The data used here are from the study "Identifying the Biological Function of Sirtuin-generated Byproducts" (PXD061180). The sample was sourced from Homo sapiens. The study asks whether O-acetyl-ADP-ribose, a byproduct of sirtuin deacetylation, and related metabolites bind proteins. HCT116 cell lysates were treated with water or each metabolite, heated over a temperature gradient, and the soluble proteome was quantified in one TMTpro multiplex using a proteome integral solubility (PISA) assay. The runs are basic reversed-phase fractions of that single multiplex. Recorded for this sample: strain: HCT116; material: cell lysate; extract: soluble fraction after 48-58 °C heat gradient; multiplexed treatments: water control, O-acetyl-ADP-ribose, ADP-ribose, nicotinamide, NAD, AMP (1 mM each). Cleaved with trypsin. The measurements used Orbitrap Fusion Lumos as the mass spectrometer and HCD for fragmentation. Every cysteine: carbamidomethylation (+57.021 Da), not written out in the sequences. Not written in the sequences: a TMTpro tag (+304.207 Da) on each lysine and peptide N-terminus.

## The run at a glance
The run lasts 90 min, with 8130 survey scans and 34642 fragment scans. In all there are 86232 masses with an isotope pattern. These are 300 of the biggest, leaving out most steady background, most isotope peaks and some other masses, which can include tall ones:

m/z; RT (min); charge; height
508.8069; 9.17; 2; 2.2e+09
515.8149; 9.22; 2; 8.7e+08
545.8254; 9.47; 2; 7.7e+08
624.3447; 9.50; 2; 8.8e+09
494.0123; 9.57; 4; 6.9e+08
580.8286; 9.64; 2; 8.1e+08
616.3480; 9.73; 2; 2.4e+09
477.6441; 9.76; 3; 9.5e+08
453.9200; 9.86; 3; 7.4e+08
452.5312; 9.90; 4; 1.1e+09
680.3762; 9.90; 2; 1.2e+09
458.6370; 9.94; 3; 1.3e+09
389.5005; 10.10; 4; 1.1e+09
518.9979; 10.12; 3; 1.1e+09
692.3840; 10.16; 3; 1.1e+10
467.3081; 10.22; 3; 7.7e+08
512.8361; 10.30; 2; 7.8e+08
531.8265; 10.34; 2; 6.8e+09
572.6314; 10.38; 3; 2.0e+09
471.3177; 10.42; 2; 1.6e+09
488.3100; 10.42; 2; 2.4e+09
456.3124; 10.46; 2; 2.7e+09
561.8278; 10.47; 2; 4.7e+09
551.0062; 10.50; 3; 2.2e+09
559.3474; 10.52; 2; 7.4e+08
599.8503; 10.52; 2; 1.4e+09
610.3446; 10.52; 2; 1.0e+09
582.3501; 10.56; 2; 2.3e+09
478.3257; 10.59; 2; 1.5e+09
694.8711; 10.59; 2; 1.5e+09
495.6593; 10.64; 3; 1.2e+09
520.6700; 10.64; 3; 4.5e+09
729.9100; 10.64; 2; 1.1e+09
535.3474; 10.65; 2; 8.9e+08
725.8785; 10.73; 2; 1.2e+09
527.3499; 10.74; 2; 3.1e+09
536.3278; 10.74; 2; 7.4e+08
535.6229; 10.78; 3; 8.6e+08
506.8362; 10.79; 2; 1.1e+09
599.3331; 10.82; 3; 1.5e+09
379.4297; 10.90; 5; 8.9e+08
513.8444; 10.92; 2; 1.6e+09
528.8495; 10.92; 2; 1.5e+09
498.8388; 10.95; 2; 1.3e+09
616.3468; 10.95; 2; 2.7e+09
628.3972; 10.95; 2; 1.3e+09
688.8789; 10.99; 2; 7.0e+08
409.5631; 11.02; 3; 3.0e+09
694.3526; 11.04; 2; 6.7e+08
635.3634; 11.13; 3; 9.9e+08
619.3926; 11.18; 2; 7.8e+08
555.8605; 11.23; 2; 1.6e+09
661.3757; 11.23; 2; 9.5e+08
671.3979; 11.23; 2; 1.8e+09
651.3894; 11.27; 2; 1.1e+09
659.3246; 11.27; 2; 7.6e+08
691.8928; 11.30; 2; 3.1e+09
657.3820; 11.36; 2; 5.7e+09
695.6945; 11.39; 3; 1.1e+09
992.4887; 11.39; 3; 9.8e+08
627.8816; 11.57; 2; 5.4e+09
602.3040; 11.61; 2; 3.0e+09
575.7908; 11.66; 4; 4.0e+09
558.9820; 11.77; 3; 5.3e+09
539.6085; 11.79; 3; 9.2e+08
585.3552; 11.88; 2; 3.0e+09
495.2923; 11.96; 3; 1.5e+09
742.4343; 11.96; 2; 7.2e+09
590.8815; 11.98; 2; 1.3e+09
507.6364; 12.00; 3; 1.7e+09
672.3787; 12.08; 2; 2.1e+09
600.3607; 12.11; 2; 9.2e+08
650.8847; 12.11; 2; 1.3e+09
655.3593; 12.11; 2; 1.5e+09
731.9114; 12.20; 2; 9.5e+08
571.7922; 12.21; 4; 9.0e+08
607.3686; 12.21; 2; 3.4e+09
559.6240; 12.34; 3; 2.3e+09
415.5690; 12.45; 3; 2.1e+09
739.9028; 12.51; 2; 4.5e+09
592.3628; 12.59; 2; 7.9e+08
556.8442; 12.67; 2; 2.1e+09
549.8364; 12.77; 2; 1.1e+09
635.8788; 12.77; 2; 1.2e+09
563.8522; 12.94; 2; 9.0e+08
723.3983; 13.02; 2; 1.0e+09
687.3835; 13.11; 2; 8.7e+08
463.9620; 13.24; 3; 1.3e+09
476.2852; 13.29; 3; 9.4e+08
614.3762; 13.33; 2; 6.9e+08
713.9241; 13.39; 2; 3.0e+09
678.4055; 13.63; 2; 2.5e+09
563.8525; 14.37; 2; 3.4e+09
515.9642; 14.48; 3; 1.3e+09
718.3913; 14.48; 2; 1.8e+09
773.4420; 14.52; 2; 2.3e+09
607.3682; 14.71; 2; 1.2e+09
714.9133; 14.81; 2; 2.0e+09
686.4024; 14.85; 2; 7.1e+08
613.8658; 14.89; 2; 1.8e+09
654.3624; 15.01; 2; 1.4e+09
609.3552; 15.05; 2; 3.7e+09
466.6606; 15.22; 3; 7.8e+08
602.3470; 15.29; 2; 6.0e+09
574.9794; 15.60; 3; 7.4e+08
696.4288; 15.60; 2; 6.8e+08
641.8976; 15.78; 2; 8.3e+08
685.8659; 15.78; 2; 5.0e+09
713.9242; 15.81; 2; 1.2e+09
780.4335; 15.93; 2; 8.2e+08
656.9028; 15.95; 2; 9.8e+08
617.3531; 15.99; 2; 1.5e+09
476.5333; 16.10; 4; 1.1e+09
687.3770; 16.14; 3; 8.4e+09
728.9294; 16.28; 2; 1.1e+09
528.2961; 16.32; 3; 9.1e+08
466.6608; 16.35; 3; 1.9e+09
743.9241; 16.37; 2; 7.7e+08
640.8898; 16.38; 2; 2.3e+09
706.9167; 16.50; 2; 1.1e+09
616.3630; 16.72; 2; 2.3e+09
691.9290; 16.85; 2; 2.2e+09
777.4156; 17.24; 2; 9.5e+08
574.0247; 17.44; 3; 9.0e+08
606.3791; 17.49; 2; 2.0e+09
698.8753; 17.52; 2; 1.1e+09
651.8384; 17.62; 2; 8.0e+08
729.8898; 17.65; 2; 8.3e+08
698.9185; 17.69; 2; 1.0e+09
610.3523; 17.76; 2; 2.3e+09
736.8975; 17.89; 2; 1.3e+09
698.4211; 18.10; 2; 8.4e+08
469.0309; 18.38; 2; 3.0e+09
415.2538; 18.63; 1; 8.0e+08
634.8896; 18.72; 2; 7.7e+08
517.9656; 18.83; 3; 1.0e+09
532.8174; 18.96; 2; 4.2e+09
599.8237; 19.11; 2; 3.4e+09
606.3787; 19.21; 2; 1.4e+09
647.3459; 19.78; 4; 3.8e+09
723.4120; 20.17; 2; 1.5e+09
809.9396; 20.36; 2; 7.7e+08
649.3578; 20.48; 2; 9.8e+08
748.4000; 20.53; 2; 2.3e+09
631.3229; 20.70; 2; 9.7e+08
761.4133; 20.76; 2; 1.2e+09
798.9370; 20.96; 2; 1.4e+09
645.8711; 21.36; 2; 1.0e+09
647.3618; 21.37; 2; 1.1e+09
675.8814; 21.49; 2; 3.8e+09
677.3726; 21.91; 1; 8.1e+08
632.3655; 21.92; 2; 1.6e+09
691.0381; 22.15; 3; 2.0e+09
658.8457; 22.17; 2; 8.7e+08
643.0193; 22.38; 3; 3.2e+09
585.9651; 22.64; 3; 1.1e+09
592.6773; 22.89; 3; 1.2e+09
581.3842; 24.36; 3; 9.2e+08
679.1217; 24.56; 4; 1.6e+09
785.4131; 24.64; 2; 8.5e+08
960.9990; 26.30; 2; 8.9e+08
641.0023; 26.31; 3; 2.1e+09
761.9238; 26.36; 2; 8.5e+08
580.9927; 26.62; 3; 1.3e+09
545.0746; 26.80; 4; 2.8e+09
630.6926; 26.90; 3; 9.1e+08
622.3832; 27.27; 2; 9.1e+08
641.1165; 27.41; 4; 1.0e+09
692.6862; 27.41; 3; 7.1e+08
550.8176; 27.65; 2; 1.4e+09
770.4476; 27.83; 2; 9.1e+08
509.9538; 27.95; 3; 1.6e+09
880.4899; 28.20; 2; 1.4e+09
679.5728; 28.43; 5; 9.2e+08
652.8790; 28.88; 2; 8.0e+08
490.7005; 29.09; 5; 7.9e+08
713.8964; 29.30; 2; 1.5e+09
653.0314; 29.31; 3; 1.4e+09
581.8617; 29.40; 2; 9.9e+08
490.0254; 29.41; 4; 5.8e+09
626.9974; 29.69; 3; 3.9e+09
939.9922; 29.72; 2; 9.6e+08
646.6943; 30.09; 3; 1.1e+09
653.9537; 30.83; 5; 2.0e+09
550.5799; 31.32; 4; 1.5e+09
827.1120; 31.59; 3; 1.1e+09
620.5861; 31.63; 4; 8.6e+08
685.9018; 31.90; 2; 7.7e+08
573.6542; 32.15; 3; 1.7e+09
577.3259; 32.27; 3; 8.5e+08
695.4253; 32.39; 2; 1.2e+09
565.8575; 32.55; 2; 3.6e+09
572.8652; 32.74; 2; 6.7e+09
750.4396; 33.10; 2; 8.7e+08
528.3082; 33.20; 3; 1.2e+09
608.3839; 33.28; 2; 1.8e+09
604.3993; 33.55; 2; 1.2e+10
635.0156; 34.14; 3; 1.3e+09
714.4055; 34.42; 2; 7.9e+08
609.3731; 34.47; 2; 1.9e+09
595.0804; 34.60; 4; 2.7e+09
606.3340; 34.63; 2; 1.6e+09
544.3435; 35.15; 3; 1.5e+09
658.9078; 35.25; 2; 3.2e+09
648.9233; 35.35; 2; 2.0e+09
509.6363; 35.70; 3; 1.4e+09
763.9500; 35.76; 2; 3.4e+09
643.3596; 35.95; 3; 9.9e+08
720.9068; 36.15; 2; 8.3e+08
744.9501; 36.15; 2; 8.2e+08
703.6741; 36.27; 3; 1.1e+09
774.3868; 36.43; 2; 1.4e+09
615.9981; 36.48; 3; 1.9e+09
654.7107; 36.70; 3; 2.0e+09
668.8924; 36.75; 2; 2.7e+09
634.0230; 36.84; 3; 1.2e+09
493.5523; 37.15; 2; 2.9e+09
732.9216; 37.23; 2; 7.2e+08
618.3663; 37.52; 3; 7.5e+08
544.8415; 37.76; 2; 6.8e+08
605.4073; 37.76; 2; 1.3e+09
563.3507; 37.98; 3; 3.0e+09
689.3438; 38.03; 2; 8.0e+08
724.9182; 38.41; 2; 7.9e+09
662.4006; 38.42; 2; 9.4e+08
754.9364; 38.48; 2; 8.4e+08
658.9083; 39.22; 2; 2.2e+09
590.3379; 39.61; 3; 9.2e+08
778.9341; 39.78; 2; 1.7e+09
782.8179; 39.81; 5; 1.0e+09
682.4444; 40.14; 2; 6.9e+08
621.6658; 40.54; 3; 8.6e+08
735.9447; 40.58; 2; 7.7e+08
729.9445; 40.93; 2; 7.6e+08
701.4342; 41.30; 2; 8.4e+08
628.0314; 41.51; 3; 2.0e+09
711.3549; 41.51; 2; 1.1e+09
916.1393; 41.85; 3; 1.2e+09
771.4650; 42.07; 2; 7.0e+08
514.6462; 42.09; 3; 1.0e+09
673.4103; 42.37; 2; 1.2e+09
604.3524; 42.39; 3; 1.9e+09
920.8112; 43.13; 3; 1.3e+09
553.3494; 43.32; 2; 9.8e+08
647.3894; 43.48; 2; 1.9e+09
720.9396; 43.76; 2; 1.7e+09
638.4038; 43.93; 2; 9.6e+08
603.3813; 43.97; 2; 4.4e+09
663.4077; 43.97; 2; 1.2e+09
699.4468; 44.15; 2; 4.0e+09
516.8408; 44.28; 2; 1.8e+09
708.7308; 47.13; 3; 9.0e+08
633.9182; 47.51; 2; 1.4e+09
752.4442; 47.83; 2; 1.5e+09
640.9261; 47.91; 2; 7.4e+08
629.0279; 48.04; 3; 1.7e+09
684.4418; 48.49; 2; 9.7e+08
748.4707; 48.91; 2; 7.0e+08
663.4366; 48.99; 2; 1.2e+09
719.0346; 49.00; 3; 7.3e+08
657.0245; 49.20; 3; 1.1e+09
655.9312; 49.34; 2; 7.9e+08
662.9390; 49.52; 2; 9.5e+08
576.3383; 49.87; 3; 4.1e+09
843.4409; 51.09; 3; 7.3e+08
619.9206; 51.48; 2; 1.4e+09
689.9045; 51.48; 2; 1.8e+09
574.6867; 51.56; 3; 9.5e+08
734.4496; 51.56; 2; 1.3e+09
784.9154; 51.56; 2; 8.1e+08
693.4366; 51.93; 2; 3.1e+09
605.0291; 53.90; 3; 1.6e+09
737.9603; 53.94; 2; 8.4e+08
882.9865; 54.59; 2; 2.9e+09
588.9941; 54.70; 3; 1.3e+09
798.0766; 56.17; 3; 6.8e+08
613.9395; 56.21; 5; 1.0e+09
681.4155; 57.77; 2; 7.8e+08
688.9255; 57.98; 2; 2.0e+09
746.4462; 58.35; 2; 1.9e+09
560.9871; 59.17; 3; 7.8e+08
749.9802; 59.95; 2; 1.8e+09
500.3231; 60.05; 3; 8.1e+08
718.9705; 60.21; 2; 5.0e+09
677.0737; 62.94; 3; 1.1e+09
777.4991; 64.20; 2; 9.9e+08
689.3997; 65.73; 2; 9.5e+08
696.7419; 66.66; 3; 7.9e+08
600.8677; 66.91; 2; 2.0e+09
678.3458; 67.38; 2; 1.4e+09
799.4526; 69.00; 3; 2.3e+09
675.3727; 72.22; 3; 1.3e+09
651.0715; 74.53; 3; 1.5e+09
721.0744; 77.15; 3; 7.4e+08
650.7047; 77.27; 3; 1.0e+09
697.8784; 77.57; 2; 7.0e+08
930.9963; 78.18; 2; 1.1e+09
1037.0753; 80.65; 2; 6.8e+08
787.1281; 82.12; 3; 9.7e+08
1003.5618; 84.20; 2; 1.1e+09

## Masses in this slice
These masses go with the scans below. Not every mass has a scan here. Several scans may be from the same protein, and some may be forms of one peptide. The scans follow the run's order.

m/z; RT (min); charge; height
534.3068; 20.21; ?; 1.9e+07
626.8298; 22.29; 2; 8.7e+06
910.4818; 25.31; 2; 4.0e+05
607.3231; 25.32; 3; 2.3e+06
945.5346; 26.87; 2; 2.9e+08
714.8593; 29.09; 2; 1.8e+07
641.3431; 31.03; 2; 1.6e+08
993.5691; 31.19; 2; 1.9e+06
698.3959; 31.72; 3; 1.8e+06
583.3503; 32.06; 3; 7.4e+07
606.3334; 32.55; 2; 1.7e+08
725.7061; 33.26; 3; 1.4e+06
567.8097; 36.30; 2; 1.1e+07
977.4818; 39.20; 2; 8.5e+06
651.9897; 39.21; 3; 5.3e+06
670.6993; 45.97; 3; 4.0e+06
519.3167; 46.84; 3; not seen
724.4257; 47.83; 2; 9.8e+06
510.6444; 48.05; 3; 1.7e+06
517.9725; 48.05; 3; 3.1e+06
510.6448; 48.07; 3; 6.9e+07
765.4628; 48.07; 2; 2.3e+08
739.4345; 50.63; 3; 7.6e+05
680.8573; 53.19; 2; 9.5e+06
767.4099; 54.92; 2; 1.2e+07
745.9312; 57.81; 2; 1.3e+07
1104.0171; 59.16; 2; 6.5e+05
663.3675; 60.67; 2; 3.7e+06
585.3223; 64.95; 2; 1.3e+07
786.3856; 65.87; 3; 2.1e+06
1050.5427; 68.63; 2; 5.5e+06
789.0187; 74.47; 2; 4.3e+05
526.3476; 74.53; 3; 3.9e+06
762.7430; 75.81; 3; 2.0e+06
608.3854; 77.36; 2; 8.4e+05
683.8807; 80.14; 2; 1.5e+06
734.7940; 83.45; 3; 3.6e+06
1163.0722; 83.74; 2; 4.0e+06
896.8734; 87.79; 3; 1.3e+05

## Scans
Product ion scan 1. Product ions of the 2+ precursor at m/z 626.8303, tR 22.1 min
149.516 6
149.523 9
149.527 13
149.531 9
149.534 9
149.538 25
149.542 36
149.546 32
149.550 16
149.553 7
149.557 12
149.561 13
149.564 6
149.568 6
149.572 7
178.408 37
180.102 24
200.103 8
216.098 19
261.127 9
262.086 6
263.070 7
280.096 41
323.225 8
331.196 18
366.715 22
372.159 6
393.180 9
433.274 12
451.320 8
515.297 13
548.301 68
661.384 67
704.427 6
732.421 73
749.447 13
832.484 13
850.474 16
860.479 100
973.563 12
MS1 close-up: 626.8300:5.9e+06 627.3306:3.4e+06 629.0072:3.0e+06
Possible identities: {"QDLAQLM[+15.9949]N": "firm, 99%"}
Fragment ions: y2 at 280.096; y3 at 393.180; b1 at 433.274; b2 at 548.301; b3 at 661.384; b4 at 732.421; b5 at 860.479; b6 at 973.563; y2-CH4SO at 216.098; y2-H2O at 262.086; y2-NH3 at 263.070; a4 at 704.427; a5 at 832.484; int(AQ) at 200.103; int(LM[+15.9949]) at 261.127

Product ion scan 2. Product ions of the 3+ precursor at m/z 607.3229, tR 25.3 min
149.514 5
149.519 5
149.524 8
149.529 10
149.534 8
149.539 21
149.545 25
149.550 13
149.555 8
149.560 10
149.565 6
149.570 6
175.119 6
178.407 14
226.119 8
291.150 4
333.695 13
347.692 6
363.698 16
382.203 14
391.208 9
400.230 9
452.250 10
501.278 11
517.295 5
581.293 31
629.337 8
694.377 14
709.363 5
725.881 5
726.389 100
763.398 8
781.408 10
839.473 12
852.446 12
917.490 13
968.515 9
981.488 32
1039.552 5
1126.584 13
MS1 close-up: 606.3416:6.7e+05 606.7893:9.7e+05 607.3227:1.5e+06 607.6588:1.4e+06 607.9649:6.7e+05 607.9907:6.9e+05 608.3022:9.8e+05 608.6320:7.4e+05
Possible identities: {"M[+15.9949]EISAELPQTPQR": "firm, 99%"}
Fragment ions: y1 at 175.119; y3 at 400.230; y4 at 501.278; y5 at 629.337; y6 at 726.389; y6^2 at 363.698; y7 at 839.473; y8 at 968.515; y9 at 1039.552; y10 at 1126.584; b1 at 452.250; b2 at 581.293; b3 at 694.377; b4 at 781.408; b5 at 852.446; b6 at 981.488; y6-NH3 at 709.363; b2-CH4SO at 517.295; b4-H2O at 763.398; b6-CH4SO at 917.490; int(PQ) at 226.119

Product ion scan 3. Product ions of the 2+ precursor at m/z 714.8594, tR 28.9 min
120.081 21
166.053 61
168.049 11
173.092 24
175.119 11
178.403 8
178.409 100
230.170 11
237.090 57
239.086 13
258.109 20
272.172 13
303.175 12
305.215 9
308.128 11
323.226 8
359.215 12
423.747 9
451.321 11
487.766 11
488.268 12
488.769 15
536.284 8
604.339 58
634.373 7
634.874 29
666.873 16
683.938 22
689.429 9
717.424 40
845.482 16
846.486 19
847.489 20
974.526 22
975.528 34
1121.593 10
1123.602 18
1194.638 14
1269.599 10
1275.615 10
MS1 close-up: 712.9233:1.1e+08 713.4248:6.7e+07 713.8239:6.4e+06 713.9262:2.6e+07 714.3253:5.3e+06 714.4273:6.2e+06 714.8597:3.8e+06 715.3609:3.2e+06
Possible identities: {"GNQLQEFAAM[+15.9949]": "firm, 99%"}
Fragment ions: y1 at 166.053; y2 at 237.090; y3 at 308.128; b3 at 604.339; b4 at 717.424; b5 at 845.482; b6 at 974.526; b7 at 1121.593; y2-CH4SO at 173.092; a4 at 689.429; immonium F at 120.081; cleaved tag at 305.215

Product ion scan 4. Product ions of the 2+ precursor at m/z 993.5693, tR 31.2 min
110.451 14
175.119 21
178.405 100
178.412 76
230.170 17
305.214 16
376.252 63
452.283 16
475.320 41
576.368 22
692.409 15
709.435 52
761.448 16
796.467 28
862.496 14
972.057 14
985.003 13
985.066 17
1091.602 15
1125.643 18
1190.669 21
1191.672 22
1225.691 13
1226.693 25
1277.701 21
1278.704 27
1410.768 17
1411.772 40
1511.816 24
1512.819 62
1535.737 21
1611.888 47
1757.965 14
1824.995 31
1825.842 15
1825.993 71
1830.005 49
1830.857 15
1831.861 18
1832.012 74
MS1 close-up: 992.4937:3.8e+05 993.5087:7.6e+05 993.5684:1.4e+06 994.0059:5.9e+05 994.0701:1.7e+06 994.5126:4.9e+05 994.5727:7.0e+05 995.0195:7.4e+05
Possible identities: {"AVTGQTTQVSPPVIAGR": "firm, 99%"}
Fragment ions: y1 at 175.119; y7 at 709.435; y8 at 796.467; y12 at 1225.691; y14 at 1410.768; y15 at 1511.816; b1 at 376.252; b2 at 475.320; b3 at 576.368; b5 at 761.448; b6 at 862.496; b8 at 1091.602; b9 at 1190.669; b10 at 1277.701; y7-NH3 at 692.409; cleaved tag at 305.214; b9 13C at 1191.672; b10 13C at 1278.704

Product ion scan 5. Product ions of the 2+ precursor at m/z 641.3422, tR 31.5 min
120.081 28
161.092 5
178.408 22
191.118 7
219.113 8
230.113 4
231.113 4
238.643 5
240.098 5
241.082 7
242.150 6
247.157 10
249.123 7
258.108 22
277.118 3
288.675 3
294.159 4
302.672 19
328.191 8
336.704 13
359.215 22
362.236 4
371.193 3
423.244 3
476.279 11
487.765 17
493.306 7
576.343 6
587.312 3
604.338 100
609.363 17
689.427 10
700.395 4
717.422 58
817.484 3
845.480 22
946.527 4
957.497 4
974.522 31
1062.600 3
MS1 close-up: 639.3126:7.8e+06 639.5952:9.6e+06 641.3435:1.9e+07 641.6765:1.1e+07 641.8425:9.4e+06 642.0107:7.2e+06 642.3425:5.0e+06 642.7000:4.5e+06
Compared with scan 3, this peptide measures about 147.03 Da lighter. The peaks in common include scan 3's b3, b4, b5 and b6. Shifted by that mass: that scan's y3 to 161.092 (y2 here).
Possible identities: {"GNQLQEFAA": "firm, 99%"}
Fragment ions: y2 at 161.092; b1 at 362.236; b2 at 476.279; b3 at 604.338; b4 at 717.422; b5 at 845.480; b6 at 974.522; b3-NH3 at 587.312; b4-NH3 at 700.395; b6-NH3 at 957.497; a3 at 576.343; a4 at 689.427; a5 at 817.484; a6 at 946.527; int(FA-CO) at 191.118; int(FA) at 219.113; int(QE-CO) at 230.113; int(QE-H2O) at 240.098; int(QL) at 242.150; int(EF-CO) at 249.123; int(QE) at 258.108; int(EF) at 277.118; int(LQE) at 371.193; immonium F at 120.081

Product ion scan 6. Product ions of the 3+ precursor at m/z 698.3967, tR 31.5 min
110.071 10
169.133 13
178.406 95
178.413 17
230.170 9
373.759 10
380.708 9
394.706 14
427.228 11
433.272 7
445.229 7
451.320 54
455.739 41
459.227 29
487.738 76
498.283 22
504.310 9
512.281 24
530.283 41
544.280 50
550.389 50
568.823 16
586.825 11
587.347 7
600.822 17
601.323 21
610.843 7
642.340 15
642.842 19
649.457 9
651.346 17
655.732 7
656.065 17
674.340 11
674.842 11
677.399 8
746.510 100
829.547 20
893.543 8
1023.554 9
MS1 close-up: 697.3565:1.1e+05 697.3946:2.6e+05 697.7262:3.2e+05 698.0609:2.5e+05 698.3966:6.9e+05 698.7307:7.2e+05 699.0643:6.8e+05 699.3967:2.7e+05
Possible identities: {"QAM[+15.9949]HEGLLM[+15.9949]PVVK": "firm, 99%"}
Fragment ions: y1 at 451.320; y2 at 550.389; y3 at 649.457; y4 at 746.510; y4^2 at 373.759; y5 at 893.543; b1 at 433.272; b2 at 504.310; b3 at 651.346; b4^2 at 394.706; b5^2 at 459.227; b6^2 at 487.738; b7^2 at 544.280; b8^2 at 600.822; b9^2 at 674.340; y5-CH4SO at 829.547; b3-CH4SO at 587.347; b7-CH4SO at 1023.554; immonium H at 110.071; b8^2 13C at 601.323; b9^2 13C at 674.842

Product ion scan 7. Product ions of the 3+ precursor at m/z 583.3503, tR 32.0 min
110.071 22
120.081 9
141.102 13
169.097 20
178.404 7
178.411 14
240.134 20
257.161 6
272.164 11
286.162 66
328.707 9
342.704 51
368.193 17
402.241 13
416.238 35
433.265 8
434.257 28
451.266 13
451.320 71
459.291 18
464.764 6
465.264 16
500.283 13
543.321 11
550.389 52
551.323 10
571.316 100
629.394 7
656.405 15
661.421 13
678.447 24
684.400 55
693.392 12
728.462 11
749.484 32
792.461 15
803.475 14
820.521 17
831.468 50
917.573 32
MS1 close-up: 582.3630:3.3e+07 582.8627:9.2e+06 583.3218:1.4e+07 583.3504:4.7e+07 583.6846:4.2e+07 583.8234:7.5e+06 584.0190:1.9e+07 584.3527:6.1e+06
Possible identities: {"EHLFPAAQVK": "firm, 99%"}
Fragment ions: y1 at 451.320; y2 at 550.389; y3 at 678.447; y4 at 749.484; y5 at 820.521; y6 at 917.573; y6^2 at 459.291; b1 at 434.257; b2 at 571.316; b2^2 at 286.162; b3 at 684.400; b3^2 at 342.704; b4 at 831.468; b4^2 at 416.238; b5^2 at 464.764; b6^2 at 500.283; y3-NH3 at 661.421; a2 at 543.321; a3 at 656.405; a4 at 803.475; int(PA-CO) at 141.102; int(PA) at 169.097; int(PAA) at 240.134; int(PAAQ) at 368.193; immonium H at 110.071; immonium F at 120.081

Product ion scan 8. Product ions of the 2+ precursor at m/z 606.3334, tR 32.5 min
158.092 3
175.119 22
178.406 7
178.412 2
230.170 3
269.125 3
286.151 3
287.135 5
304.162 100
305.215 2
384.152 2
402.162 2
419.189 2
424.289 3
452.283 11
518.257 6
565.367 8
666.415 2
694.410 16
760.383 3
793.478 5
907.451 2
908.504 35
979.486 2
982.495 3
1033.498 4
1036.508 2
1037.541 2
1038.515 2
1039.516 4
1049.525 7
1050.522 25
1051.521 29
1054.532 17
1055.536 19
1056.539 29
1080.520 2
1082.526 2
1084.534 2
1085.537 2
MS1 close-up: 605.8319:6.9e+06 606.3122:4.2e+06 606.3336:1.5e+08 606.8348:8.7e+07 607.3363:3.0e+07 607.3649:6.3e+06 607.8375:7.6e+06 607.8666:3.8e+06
Possible identities: {"FLEVDER": "firm, 99%"}
Fragment ions: y1 at 175.119; y2 at 304.162; y3 at 419.189; y4 at 518.257; y6 at 760.383; b1 at 452.283; b2 at 565.367; b3 at 694.410; b4 at 793.478; b5 at 908.504; b6 at 1037.541; y1-NH3 at 158.092; y2-H2O at 286.151; y2-NH3 at 287.135; y3-NH3 at 402.162; a1 at 424.289; a3 at 666.415; cleaved tag at 305.215

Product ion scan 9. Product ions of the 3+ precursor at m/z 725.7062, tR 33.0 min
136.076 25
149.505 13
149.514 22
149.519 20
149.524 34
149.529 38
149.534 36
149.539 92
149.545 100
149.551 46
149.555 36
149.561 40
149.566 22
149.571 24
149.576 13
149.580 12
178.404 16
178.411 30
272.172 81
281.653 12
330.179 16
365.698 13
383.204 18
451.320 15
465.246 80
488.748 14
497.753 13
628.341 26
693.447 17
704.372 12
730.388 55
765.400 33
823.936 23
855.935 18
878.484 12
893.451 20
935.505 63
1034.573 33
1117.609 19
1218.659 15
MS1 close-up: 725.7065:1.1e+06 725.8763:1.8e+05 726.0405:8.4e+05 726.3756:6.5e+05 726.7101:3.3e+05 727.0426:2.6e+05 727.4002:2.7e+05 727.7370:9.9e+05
Possible identities: {"CPPAYTM[+15.9949]VGLHNLEPR": "firm, 99%"}
Fragment ions: y2 at 272.172; y5 at 628.341; y6 at 765.400; y6^2 at 383.204; y7 at 878.484; y8 at 935.505; y9 at 1034.573; y15^2 at 855.935; b1 at 465.246; b4 at 730.388; b5 at 893.451; y10-CH4SO at 1117.609; y11-CH4SO at 1218.659; y15-CH4SO^2 at 823.936; prec-CH4SO^3 at 704.372; immonium Y at 136.076

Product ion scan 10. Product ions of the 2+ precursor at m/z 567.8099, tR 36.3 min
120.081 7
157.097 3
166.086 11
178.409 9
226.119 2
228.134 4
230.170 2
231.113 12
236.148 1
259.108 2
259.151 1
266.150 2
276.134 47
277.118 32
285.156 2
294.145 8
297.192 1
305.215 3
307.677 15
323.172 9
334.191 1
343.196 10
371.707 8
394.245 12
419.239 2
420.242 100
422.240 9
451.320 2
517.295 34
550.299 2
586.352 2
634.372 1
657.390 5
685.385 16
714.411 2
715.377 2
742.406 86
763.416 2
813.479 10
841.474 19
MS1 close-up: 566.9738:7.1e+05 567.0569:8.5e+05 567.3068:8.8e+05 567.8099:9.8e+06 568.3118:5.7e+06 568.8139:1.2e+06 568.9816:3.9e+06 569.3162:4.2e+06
Possible identities: {"DPPAGVQF": "firm, 99%"}
Fragment ions: y1 at 166.086; y2 at 294.145; y7 at 715.377; b1 at 420.242; b2 at 517.295; b4 at 685.385; b5 at 742.406; b6 at 841.474; y2-H2O at 276.134; y2-NH3 at 277.118; a3 at 586.352; a4 at 657.390; a5 at 714.411; a6 at 813.479; int(GV) at 157.097; int(PAG) at 226.119; int(VQ) at 228.134; int(PPA) at 266.150; int(GVQ) at 285.156; int(PPAG) at 323.172; int(PPAGV) at 422.240; int(PPAGVQ) at 550.299; immonium F at 120.081; cleaved tag at 305.215

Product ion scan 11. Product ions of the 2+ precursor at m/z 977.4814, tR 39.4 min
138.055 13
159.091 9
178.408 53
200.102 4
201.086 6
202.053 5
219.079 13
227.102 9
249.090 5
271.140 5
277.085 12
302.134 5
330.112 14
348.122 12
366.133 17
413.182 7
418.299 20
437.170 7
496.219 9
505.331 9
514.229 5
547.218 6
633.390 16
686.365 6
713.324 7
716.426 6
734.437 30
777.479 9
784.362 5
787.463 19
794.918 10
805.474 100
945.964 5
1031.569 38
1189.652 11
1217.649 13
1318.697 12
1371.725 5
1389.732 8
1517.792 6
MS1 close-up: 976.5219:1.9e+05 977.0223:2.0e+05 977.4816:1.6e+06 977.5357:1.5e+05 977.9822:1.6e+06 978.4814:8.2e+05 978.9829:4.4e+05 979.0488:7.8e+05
Possible identities: {"ISQTAPEWTAQAM[+15.9949]EA": "firm, 99%"}
Fragment ions: y3 at 366.133; y4 at 437.170; b1 at 418.299; b2 at 505.331; b3 at 633.390; b4 at 734.437; b5 at 805.474; b7 at 1031.569; b8 at 1217.649; b9 at 1318.697; b10 at 1389.732; b11 at 1517.792; y2-H2O at 201.086; y3-CH4SO at 302.134; y3-H2O at 348.122; y5-H2O at 547.218; b4-H2O at 716.426; b5-H2O at 787.463; b10-H2O at 1371.725; a5 at 777.479; a8 at 1189.652; int(AQ) at 200.102; int(AM[+15.9949]) at 219.079; int(PE) at 227.102; int(M[+15.9949]E-CO) at 249.090; int(AQA) at 271.140; int(M[+15.9949]E) at 277.085; int(PEW) at 413.182; int(PEWT) at 514.229; int(PEWTAQ) at 713.324; immonium W at 159.091

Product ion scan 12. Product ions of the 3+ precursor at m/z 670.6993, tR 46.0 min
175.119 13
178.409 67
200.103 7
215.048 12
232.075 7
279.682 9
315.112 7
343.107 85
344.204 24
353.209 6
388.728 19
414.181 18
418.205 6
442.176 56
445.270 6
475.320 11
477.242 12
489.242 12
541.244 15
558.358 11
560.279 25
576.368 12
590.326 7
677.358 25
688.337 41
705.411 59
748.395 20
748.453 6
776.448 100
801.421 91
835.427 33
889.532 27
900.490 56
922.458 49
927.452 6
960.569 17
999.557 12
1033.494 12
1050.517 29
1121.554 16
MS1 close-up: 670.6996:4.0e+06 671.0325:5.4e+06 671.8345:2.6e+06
Possible identities: {"GLTEALAQSSASLNSTR": "firm, 99%"}
Fragment ions: y1 at 175.119; y4 at 477.242; y5 at 590.326; y6 at 677.358; y7 at 748.395; y8 at 835.427; y9 at 922.458; y10 at 1050.517; y11 at 1121.554; b2 at 475.320; b3 at 576.368; b4 at 705.411; b5 at 776.448; b6 at 889.532; b7 at 960.569; y10-NH3 at 1033.494; b3-H2O at 558.358; a5 at 748.453; int(AQ) at 200.103

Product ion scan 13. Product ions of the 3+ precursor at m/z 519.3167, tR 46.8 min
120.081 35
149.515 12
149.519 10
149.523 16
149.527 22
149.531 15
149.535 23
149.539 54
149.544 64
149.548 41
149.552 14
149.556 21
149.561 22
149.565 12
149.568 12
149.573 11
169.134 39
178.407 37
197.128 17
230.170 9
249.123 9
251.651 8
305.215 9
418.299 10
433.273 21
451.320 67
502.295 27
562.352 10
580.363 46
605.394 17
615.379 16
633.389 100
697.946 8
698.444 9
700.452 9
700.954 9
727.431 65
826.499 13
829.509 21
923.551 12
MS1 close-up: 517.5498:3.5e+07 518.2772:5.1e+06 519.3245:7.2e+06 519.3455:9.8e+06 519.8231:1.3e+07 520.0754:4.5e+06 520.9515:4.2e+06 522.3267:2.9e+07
Possible identities: {"QSLPVFEK": "firm, 99%"}
Fragment ions: y1 at 451.320; y2 at 580.363; y3 at 727.431; y4 at 826.499; y5 at 923.551; b1 at 433.273; b3 at 633.389; b5 at 829.509; y2-H2O at 562.352; b2-H2O at 502.295; b3-H2O at 615.379; a3 at 605.394; int(PV-CO) at 169.134; int(PV) at 197.128; immonium F at 120.081; cleaved tag at 305.215

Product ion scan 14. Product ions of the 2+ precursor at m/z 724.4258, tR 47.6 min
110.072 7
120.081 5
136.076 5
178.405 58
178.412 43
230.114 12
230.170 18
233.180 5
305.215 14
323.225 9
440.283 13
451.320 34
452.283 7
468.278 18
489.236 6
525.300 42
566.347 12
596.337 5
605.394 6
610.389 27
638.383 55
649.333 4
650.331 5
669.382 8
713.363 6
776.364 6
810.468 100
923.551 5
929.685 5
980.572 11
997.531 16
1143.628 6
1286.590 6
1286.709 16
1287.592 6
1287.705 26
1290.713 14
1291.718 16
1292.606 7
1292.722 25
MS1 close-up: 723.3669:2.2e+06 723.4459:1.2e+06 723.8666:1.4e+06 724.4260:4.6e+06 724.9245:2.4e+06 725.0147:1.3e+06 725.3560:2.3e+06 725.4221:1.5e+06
Possible identities: {"YGIPFDK": "good, 95%"}
Fragment ions: y1 at 451.320; y2 at 566.347; y4 at 810.468; y5 at 923.551; y6 at 980.572; b1 at 468.278; b2 at 525.300; b3 at 638.383; b6 at 997.531; a1 at 440.283; a3 at 610.389; immonium F at 120.081; immonium Y at 136.076; cleaved tag at 305.215

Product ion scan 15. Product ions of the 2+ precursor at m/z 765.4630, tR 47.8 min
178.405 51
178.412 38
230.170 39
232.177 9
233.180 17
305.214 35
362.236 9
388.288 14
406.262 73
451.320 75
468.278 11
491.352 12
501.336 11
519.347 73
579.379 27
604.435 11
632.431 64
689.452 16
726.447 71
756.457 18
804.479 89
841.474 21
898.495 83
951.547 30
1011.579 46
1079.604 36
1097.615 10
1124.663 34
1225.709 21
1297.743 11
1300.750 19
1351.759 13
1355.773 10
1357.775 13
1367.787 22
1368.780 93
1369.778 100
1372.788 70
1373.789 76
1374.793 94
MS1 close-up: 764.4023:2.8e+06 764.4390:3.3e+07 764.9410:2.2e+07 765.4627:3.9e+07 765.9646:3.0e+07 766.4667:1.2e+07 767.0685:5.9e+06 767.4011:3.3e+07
Possible identities: {"TIIGDFQK": "firm, 99%"}
Fragment ions: y1 at 451.320; y2 at 579.379; y3 at 726.447; y4 at 841.474; y5 at 898.495; y6 at 1011.579; y7 at 1124.663; b1 at 406.262; b2 at 519.347; b3 at 632.431; b4 at 689.452; b5 at 804.479; b6 at 951.547; b7 at 1079.604; b2-H2O at 501.336; a2 at 491.352; a3 at 604.435; prec-H2O^2 at 756.457; cleaved tag at 305.214

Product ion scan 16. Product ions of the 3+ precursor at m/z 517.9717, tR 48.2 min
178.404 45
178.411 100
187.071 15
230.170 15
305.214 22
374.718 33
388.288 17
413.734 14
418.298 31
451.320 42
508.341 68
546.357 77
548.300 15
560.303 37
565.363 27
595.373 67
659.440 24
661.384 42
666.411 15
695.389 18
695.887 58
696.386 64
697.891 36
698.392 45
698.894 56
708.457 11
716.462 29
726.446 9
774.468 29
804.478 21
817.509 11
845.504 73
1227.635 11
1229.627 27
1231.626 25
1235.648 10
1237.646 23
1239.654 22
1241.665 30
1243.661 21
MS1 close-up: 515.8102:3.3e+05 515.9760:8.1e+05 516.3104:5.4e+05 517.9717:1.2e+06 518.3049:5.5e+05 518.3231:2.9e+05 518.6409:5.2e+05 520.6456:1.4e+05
Possible identities: no reliable match

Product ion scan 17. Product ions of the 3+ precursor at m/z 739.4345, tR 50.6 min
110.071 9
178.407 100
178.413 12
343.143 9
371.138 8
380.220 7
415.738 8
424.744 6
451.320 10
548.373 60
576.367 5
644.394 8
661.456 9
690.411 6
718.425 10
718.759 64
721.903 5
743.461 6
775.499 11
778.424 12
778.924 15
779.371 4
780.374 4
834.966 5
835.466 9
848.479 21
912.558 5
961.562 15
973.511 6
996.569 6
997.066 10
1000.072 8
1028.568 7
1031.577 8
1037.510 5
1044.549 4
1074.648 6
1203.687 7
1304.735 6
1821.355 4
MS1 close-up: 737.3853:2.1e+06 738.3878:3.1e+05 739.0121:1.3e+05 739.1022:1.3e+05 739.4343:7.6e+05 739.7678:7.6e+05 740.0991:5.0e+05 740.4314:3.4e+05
Possible identities: {"SALNSAILETHNLPK": "firm, 99%"}
Fragment ions: y1 at 451.320; y2 at 548.373; y3 at 661.456; y4 at 775.499; y5 at 912.558; b3 at 576.367; b4 at 690.411; b6 at 848.479; b7 at 961.562; b8 at 1074.648; b9 at 1203.687; b10 at 1304.735; b12^2 at 778.424; b13^2 at 834.966; immonium H at 110.071; b12^2 13C at 778.924; b13^2 13C at 835.466

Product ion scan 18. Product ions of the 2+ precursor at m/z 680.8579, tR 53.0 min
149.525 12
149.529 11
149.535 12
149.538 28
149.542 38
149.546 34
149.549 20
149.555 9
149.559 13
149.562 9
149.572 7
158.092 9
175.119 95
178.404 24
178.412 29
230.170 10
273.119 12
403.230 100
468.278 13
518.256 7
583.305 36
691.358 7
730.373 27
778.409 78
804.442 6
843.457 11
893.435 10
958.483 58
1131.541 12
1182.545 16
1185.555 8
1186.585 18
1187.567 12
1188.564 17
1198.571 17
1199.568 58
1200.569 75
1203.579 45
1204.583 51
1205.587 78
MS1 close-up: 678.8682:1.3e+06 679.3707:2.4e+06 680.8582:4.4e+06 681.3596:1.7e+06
Possible identities: {"YDFIDLDR": "firm, 99%"}
Fragment ions: y1 at 175.119; y3 at 403.230; y4 at 518.256; y6 at 778.409; y7 at 893.435; b1 at 468.278; b2 at 583.305; b3 at 730.373; b4 at 843.457; b5 at 958.483; b7 at 1186.585; y1-NH3 at 158.092; y2-NH3 at 273.119

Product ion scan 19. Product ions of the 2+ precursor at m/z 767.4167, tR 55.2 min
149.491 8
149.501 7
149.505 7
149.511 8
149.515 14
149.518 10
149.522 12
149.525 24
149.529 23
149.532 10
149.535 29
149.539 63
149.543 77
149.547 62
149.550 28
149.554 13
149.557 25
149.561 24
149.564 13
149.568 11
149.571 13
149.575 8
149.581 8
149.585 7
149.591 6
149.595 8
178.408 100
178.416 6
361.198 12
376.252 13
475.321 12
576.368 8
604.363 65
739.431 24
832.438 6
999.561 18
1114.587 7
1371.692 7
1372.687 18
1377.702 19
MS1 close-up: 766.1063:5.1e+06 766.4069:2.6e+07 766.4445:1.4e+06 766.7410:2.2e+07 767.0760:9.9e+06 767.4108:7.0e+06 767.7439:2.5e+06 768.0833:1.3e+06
Possible identities: {"DDSPLIVEWR": "fair, 70%"}
Fragment ions: y2 at 361.198; y8 at 999.561; y9 at 1114.587; b5 at 832.438

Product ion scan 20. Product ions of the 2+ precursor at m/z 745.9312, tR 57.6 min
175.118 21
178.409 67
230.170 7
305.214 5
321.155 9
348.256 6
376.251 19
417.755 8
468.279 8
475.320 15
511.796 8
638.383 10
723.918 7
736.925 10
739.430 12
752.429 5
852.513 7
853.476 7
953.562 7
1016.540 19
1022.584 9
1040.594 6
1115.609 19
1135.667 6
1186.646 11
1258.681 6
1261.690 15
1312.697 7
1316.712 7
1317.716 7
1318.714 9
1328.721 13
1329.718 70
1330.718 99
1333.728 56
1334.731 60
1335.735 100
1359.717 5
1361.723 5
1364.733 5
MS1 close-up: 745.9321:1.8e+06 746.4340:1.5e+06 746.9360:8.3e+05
Possible identities: {"AVYTLTSLYR": "firm, 99%"}
Fragment ions: y1 at 175.118; y6 at 752.429; y7 at 853.476; y8 at 1016.540; y9 at 1115.609; b1 at 376.251; b2 at 475.320; b3 at 638.383; b4 at 739.430; b5 at 852.513; b6 at 953.562; b7 at 1040.594; y2-NH3 at 321.155; b7-H2O at 1022.584; b8-H2O at 1135.667; a1 at 348.256; prec-H2O^2 at 736.925; cleaved tag at 305.214

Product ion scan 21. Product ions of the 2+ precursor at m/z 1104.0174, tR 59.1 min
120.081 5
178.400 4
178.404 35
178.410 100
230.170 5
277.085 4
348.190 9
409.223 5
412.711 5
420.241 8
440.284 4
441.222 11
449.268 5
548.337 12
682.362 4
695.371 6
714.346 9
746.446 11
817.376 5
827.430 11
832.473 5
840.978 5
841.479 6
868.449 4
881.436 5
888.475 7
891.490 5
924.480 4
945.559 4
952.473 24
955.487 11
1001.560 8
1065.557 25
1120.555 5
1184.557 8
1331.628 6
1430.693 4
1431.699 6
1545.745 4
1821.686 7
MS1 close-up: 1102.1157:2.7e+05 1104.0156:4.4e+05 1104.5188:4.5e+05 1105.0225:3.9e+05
Possible identities: {"DFM[+15.9949]IQGGDFVNGDGTGVAS": "good, 90%"}
Fragment ions: b1 at 420.241; b3 at 714.346; b4 at 827.430; b5 at 955.487; b8 at 1184.557; b9 at 1331.628; b10 at 1430.693; b5-CH4SO at 891.490; b8-CH4SO at 1120.555; immonium F at 120.081; b10 13C at 1431.699

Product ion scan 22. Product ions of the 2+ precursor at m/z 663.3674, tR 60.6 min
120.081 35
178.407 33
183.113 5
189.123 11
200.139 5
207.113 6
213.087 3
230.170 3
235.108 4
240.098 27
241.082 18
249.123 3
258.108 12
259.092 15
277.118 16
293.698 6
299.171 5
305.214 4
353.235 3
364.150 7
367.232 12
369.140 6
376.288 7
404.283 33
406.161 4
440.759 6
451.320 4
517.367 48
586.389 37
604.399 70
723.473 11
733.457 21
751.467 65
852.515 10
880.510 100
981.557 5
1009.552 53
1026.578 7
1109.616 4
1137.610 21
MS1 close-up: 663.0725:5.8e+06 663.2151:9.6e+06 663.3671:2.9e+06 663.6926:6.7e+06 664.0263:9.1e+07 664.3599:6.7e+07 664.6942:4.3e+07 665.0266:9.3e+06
Possible identities: {"VISFEEQVA": "firm, 99%"}
Fragment ions: y2 at 189.123; b1 at 404.283; b2 at 517.367; b3 at 604.399; b4 at 751.467; b5 at 880.510; b6 at 1009.552; b7 at 1137.610; y3-H2O at 299.171; b3-H2O at 586.389; b4-H2O at 733.457; a1 at 376.288; a4 at 723.473; a5 at 852.515; a6 at 981.557; a7 at 1109.616; int(SF-CO) at 207.113; int(SF) at 235.108; int(EQ-H2O) at 240.098; int(EE-H2O) at 241.082; int(FE-CO) at 249.123; int(EQ) at 258.108; int(EE) at 259.092; int(FE) at 277.118; int(SFE) at 364.150; int(FEE) at 406.161; immonium F at 120.081; cleaved tag at 305.214

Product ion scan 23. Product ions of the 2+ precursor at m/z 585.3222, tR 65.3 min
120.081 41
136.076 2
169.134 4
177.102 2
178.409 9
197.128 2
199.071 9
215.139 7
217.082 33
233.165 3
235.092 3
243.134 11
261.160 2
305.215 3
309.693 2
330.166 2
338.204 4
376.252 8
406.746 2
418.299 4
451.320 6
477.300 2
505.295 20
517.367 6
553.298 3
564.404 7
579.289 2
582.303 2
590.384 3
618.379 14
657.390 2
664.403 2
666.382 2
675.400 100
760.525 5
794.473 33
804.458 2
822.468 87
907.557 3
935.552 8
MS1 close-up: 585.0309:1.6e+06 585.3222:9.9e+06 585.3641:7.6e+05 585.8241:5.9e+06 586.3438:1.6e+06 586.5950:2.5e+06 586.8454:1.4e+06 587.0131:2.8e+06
Possible identities: {"AELGFLES": "firm, 99%"}
Fragment ions: y2 at 235.092; b1 at 376.252; b2 at 505.295; b3 at 618.379; b4 at 675.400; b5 at 822.468; b6 at 935.552; y2-H2O at 217.082; y3-H2O at 330.166; b4-H2O at 657.390; b5-H2O at 804.458; a2 at 477.300; a3 at 590.384; a5 at 794.473; a6 at 907.557; int(EL-CO) at 215.139; int(FL-CO) at 233.165; int(EL) at 243.134; int(FL) at 261.160; immonium F at 120.081; cleaved tag at 305.215

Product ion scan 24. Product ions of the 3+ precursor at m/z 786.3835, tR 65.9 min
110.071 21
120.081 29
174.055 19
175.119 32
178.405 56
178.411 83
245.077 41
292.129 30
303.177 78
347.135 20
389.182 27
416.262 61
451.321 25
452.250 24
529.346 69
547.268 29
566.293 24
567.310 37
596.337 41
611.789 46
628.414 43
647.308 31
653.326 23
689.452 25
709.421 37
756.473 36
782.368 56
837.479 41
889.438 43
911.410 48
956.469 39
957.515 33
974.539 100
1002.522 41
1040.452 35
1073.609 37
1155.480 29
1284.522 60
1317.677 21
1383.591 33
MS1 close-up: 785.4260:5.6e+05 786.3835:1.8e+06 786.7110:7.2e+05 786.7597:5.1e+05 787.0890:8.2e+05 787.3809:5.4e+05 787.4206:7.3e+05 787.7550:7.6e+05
Possible identities: {"M[+15.9949]NSEEEDEVW[+31.9898]QVIIGAR": "good, 90%"}
Fragment ions: y1 at 175.119; y3 at 303.177; y4 at 416.262; y5 at 529.346; y6 at 628.414; y7 at 756.473; y8 at 974.539; y9 at 1073.609; y11 at 1317.677; b1 at 452.250; b2 at 566.293; b3 at 653.326; b4 at 782.368; b5 at 911.410; b6 at 1040.452; b7 at 1155.480; b8 at 1284.522; b9 at 1383.591; y8-NH3 at 957.515; int(ED) at 245.077; int(W[+31.9898]Q) at 347.135

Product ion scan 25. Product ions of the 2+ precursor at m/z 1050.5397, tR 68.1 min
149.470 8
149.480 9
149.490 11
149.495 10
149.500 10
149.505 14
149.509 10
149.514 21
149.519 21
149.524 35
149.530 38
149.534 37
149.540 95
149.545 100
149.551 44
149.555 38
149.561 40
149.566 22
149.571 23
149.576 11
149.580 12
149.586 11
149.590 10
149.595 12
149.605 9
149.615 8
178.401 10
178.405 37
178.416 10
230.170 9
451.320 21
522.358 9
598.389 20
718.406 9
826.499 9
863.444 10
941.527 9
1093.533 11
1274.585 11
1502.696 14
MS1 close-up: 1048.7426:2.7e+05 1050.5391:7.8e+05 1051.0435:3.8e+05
Possible identities: {"GIENYYDDLDFK": "good, 90%"}
Fragment ions: y1 at 451.320; y2 at 598.389; y4 at 826.499; y5 at 941.527; b4 at 718.406; b8 at 1274.585; b10 at 1502.696

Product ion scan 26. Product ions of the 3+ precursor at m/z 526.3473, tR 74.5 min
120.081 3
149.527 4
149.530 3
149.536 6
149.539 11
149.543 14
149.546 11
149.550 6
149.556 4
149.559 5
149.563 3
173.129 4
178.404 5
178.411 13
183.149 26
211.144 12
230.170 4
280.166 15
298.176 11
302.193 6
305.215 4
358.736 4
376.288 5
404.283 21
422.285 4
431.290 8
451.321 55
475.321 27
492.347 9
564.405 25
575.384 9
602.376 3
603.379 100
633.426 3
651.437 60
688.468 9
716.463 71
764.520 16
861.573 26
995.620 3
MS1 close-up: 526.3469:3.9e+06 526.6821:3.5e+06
Possible identities: {"VAQLPLSLK": "firm, 99%"}
Fragment ions: y1 at 451.321; y2 at 564.405; y3 at 651.437; y4 at 764.520; y5 at 861.573; y5^2 at 431.290; b1 at 404.283; b2 at 475.321; b3 at 603.379; b4 at 716.463; y3-H2O at 633.426; y5-H2O^2 at 422.285; b7-H2O at 995.620; a1 at 376.288; a3 at 575.384; a4 at 688.468; int(LP-CO) at 183.149; int(LP) at 211.144; int(PLS-H2O) at 280.166; int(PLS) at 298.176; cleaved tag at 305.215

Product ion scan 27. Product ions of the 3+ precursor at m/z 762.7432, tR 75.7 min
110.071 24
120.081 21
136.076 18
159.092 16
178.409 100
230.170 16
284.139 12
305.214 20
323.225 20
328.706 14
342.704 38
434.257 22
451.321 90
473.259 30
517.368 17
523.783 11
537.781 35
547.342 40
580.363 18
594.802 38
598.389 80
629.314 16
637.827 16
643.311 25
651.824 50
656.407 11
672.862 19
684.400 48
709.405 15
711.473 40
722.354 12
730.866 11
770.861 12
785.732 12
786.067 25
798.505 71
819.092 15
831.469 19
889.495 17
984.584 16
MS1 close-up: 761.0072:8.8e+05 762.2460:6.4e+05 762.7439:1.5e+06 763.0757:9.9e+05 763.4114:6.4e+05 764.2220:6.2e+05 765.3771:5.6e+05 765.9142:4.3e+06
Possible identities: {"ELHFNENNWSLFK": "firm, 99%"}
Fragment ions: y1 at 451.321; y2 at 598.389; y3 at 711.473; y4 at 798.505; y5 at 984.584; b1 at 434.257; b2 at 547.342; b3 at 684.400; b3^2 at 342.704; b4 at 831.469; b5^2 at 473.259; b6^2 at 537.781; b7^2 at 594.802; b8^2 at 651.824; b8-NH3^2 at 643.311; a3 at 656.407; immonium H at 110.071; immonium F at 120.081; immonium W at 159.092; cleaved tag at 305.214

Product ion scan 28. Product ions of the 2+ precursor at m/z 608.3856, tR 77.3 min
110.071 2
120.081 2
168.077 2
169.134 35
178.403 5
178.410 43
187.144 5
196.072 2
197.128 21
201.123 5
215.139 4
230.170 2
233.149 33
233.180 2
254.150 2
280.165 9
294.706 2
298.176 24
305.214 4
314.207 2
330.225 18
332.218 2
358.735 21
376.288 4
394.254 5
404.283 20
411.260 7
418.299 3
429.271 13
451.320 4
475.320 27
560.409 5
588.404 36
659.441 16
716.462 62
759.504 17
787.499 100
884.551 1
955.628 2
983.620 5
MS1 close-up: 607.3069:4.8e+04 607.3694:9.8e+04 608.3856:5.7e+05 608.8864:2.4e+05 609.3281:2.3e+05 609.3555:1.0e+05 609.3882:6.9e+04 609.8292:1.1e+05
Possible identities: {"VAIAGAPVTL": "firm, 99%"}
Fragment ions: y2 at 233.149; y3 at 332.218; y4 at 429.271; b1 at 404.283; b2 at 475.320; b3 at 588.404; b4 at 659.441; b5 at 716.462; b6 at 787.499; b7 at 884.551; b8 at 983.620; y2-H2O at 215.139; y3-H2O at 314.207; y4-H2O at 411.260; a1 at 376.288; a3 at 560.409; a6 at 759.504; a8 at 955.628; int(PV-CO) at 169.134; int(PV) at 197.128; int(VT) at 201.123; int(PVT-H2O) at 280.165; int(PVT) at 298.176; cleaved tag at 305.214

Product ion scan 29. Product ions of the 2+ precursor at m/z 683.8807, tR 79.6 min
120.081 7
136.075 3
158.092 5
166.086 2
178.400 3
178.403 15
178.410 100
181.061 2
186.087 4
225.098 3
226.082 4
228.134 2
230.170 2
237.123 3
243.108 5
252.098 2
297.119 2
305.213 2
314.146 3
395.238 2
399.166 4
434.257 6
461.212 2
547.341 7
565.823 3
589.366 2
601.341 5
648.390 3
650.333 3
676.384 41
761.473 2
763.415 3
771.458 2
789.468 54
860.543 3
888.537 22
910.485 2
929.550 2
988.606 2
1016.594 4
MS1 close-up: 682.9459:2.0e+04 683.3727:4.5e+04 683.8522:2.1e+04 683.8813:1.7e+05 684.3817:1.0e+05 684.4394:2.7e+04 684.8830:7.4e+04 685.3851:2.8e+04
Possible identities: {"ELELVQNAF": "firm, 99%"}
Fragment ions: y1 at 166.086; y2 at 237.123; b1 at 434.257; b2 at 547.341; b3 at 676.384; b4 at 789.468; b5 at 888.537; b6 at 1016.594; y4-H2O at 461.212; b4-H2O at 771.458; a3 at 648.390; a4 at 761.473; a5 at 860.543; a6 at 988.606; int(NA-CO) at 158.092; int(NA) at 186.087; int(VQ) at 228.134; int(QN) at 243.108; int(QNA) at 314.146; immonium F at 120.081; cleaved tag at 305.213

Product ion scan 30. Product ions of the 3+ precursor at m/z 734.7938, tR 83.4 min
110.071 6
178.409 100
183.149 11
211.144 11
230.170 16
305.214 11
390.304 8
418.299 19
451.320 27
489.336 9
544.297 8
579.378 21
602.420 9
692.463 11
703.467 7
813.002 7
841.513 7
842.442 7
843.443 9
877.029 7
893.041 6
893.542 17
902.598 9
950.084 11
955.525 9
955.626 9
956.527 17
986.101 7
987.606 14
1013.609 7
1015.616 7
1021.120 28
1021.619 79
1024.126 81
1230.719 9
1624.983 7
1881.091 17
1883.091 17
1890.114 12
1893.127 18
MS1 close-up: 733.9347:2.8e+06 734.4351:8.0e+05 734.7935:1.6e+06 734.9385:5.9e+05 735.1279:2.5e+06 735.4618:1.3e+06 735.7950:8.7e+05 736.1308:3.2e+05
Possible identities: {"LALTLRPCAPILGAK": "firm, 99%"}
Fragment ions: y1 at 451.320; y3 at 579.378; y4 at 692.463; y6 at 902.598; y9 at 1230.719; y14^2 at 893.041; b1 at 418.299; b2 at 489.336; b3 at 602.420; b4 at 703.467; b6-NH3 at 955.626; a1 at 390.304; cleaved tag at 305.214

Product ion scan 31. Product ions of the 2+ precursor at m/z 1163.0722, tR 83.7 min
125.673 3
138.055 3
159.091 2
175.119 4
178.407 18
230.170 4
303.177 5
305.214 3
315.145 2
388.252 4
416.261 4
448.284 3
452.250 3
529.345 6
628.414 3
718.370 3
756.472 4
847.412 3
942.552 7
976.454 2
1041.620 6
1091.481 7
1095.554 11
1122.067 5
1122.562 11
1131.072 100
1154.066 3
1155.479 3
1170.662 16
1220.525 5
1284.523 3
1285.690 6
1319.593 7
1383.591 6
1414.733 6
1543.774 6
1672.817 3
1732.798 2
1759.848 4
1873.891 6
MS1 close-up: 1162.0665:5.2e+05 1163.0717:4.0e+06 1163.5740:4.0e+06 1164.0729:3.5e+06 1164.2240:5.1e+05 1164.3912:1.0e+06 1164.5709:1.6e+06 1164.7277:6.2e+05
Relative to scan 24, this peptide measures about 32.00 Da lighter. Shared peaks include scan 24's b8, b9, y1, y3, y4, y5, y6 and y7. Shifted by that mass: that scan's y8 to 942.552, y9 to 1041.620, y11 to 1285.690.
Possible identities: {"M[+15.9949]NSEEEDEVWQVIIGAR": "firm, 99%"}
Fragment ions: y1 at 175.119; y3 at 303.177; y4 at 416.261; y5 at 529.345; y6 at 628.414; y7 at 756.472; y8 at 942.552; y9 at 1041.620; y10 at 1170.662; y11 at 1285.690; y12 at 1414.733; y13 at 1543.774; y14 at 1672.817; y15 at 1759.848; y16 at 1873.891; b1 at 452.250; b7 at 1155.479; b8 at 1284.523; b9 at 1383.591; b4-CH4SO at 718.370; b5-CH4SO at 847.412; b6-CH4SO at 976.454; b7-CH4SO at 1091.481; b8-CH4SO at 1220.525; b9-CH4SO at 1319.593; b12-CH4SO at 1732.798; prec-CH4SO^2 at 1131.072; prec-H2O^2 at 1154.066; immonium W at 159.091; cleaved tag at 305.214

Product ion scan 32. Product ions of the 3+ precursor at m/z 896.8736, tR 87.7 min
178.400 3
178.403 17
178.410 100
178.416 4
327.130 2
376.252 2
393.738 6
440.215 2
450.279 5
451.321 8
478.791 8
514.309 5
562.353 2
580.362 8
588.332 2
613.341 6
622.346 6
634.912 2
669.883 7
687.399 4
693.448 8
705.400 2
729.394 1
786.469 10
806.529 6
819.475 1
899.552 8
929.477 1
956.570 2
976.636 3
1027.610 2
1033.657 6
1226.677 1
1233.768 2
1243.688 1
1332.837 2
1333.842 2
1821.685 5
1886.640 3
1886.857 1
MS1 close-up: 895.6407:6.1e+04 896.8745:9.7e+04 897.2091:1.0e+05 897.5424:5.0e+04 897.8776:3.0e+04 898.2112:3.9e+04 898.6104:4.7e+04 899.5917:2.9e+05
Possible identities: {"APDVVIGADTIVTVGGLILEK": "firm, 99%"}
Fragment ions: y1 at 451.321; y2 at 580.362; y3 at 693.448; y4 at 806.529; y6 at 976.636; y7 at 1033.657; y9 at 1233.768; y10 at 1332.837; b1 at 376.252; b3 at 588.332; b4 at 687.399; b5 at 786.469; b6 at 899.552; b7 at 956.570; b8 at 1027.610; b10 at 1243.688; y2-H2O at 562.353; y10 13C at 1333.842

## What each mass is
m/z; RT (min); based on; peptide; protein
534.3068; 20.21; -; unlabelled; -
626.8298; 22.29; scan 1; QDLAQLM[+15.9949]N; COPS4
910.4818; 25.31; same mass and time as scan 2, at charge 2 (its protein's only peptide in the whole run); M[+15.9949]EISAELPQTPQR; UBR1 (rests on one peptide)
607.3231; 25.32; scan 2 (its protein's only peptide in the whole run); M[+15.9949]EISAELPQTPQR; UBR1 (rests on one peptide)
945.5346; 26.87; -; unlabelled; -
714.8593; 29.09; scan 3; GNQLQEFAAM[+15.9949]; COPS4
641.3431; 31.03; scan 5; GNQLQEFAA; COPS4
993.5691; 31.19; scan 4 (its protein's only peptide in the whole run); AVTGQTTQVSPPVIAGR; LIN54 (rests on one peptide)
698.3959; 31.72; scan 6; QAM[+15.9949]HEGLLM[+15.9949]PVVK; POLD1
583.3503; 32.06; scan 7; EHLFPAAQVK; ACADS
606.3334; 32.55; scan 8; FLEVDER; RABGGTA
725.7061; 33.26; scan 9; CPPAYTM[+15.9949]VGLHNLEPR; PRAG1
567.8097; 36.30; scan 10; DPPAGVQF; SYAP1
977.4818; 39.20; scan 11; ISQTAPEWTAQAM[+15.9949]EA; COPS4
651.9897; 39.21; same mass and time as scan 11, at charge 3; ISQTAPEWTAQAM[+15.9949]EA; COPS4
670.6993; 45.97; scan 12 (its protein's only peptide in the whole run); GLTEALAQSSASLNSTR; CROCC (rests on one peptide)
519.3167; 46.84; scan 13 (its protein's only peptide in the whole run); QSLPVFEK; YTHDC2 (rests on one peptide)
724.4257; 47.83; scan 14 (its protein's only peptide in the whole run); YGIPFDK; KDM4A (or a close relative) (rests on one peptide)
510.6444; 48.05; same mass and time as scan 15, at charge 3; TIIGDFQK; SYAP1
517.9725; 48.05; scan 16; unlabelled; -
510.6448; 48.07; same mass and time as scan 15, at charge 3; TIIGDFQK; SYAP1
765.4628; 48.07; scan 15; TIIGDFQK; SYAP1
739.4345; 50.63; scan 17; SALNSAILETHNLPK; RANBP9
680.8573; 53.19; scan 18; YDFIDLDR; DPP8
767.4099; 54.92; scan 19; DDSPLIVEWR (uncertain); RABGGTA, if the peptide is right
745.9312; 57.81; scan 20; AVYTLTSLYR; DIABLO
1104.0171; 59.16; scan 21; DFM[+15.9949]IQGGDFVNGDGTGVAS; PPIH
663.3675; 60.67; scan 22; VISFEEQVA; COPS4
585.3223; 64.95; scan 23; AELGFLES; RABGGTA
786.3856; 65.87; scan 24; M[+15.9949]NSEEEDEVW[+31.9898]QVIIGAR; DIABLO
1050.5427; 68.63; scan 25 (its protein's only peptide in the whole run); GIENYYDDLDFK; TSPAN15 (rests on one peptide)
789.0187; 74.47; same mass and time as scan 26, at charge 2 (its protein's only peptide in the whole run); VAQLPLSLK; NPTXR (rests on one peptide)
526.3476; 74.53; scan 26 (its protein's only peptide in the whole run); VAQLPLSLK; NPTXR (rests on one peptide)
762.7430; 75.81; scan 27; ELHFNENNWSLFK; PRAG1
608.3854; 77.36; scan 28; VAIAGAPVTL; DPP8
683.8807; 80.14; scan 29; ELELVQNAF; RABGGTA
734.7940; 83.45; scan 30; LALTLRPCAPILGAK; POLD1
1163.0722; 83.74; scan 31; M[+15.9949]NSEEEDEVWQVIIGAR; DIABLO
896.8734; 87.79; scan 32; APDVVIGADTIVTVGGLILEK; ASMTL

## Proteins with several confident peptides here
- Scans 1, 3, 5, 11 and 22: 5 peptides of COP9 signalosome complex subunit 4 (COPS4, Q9BT78). These scans cover residues 7-14, 96-104, 275-284 and 388-402 of its 406 residues.
- Scans 6 and 30: 2 peptides of DNA polymerase delta catalytic subunit (POLD1, P28340). These scans cover residues 353-367 and 562-574 of its 1107 residues.
- Scans 8, 23 and 29: 3 peptides of Geranylgeranyl transferase type-2 subunit alpha (RABGGTA, Q92696). These scans cover residues 91-98, 135-141 and 211-219 of its 567 residues. Scan 19 may belong here too.
- Scans 9 and 27: 2 peptides of Inactive tyrosine-protein kinase PRAG1 (PRAG1, Q86YV5). These scans cover residues 155-170 and 981-993 of its 1406 residues.
- Scans 10 and 15: 2 peptides of Synapse-associated protein 1 (SYAP1, Q96A49). These scans cover residues 99-106 and 153-160 of its 352 residues.
- Scans 18 and 28: 2 peptides of Dipeptidyl peptidase 8 (DPP8, Q6V1X1). These scans cover residues 741-748 and 774-783 of its 898 residues.
- Scans 20, 24 and 31: 2 peptides of Diablo IAP-binding mitochondrial protein (DIABLO, Q9NR28). These scans cover residues 106-115 and 124-140 of its 239 residues.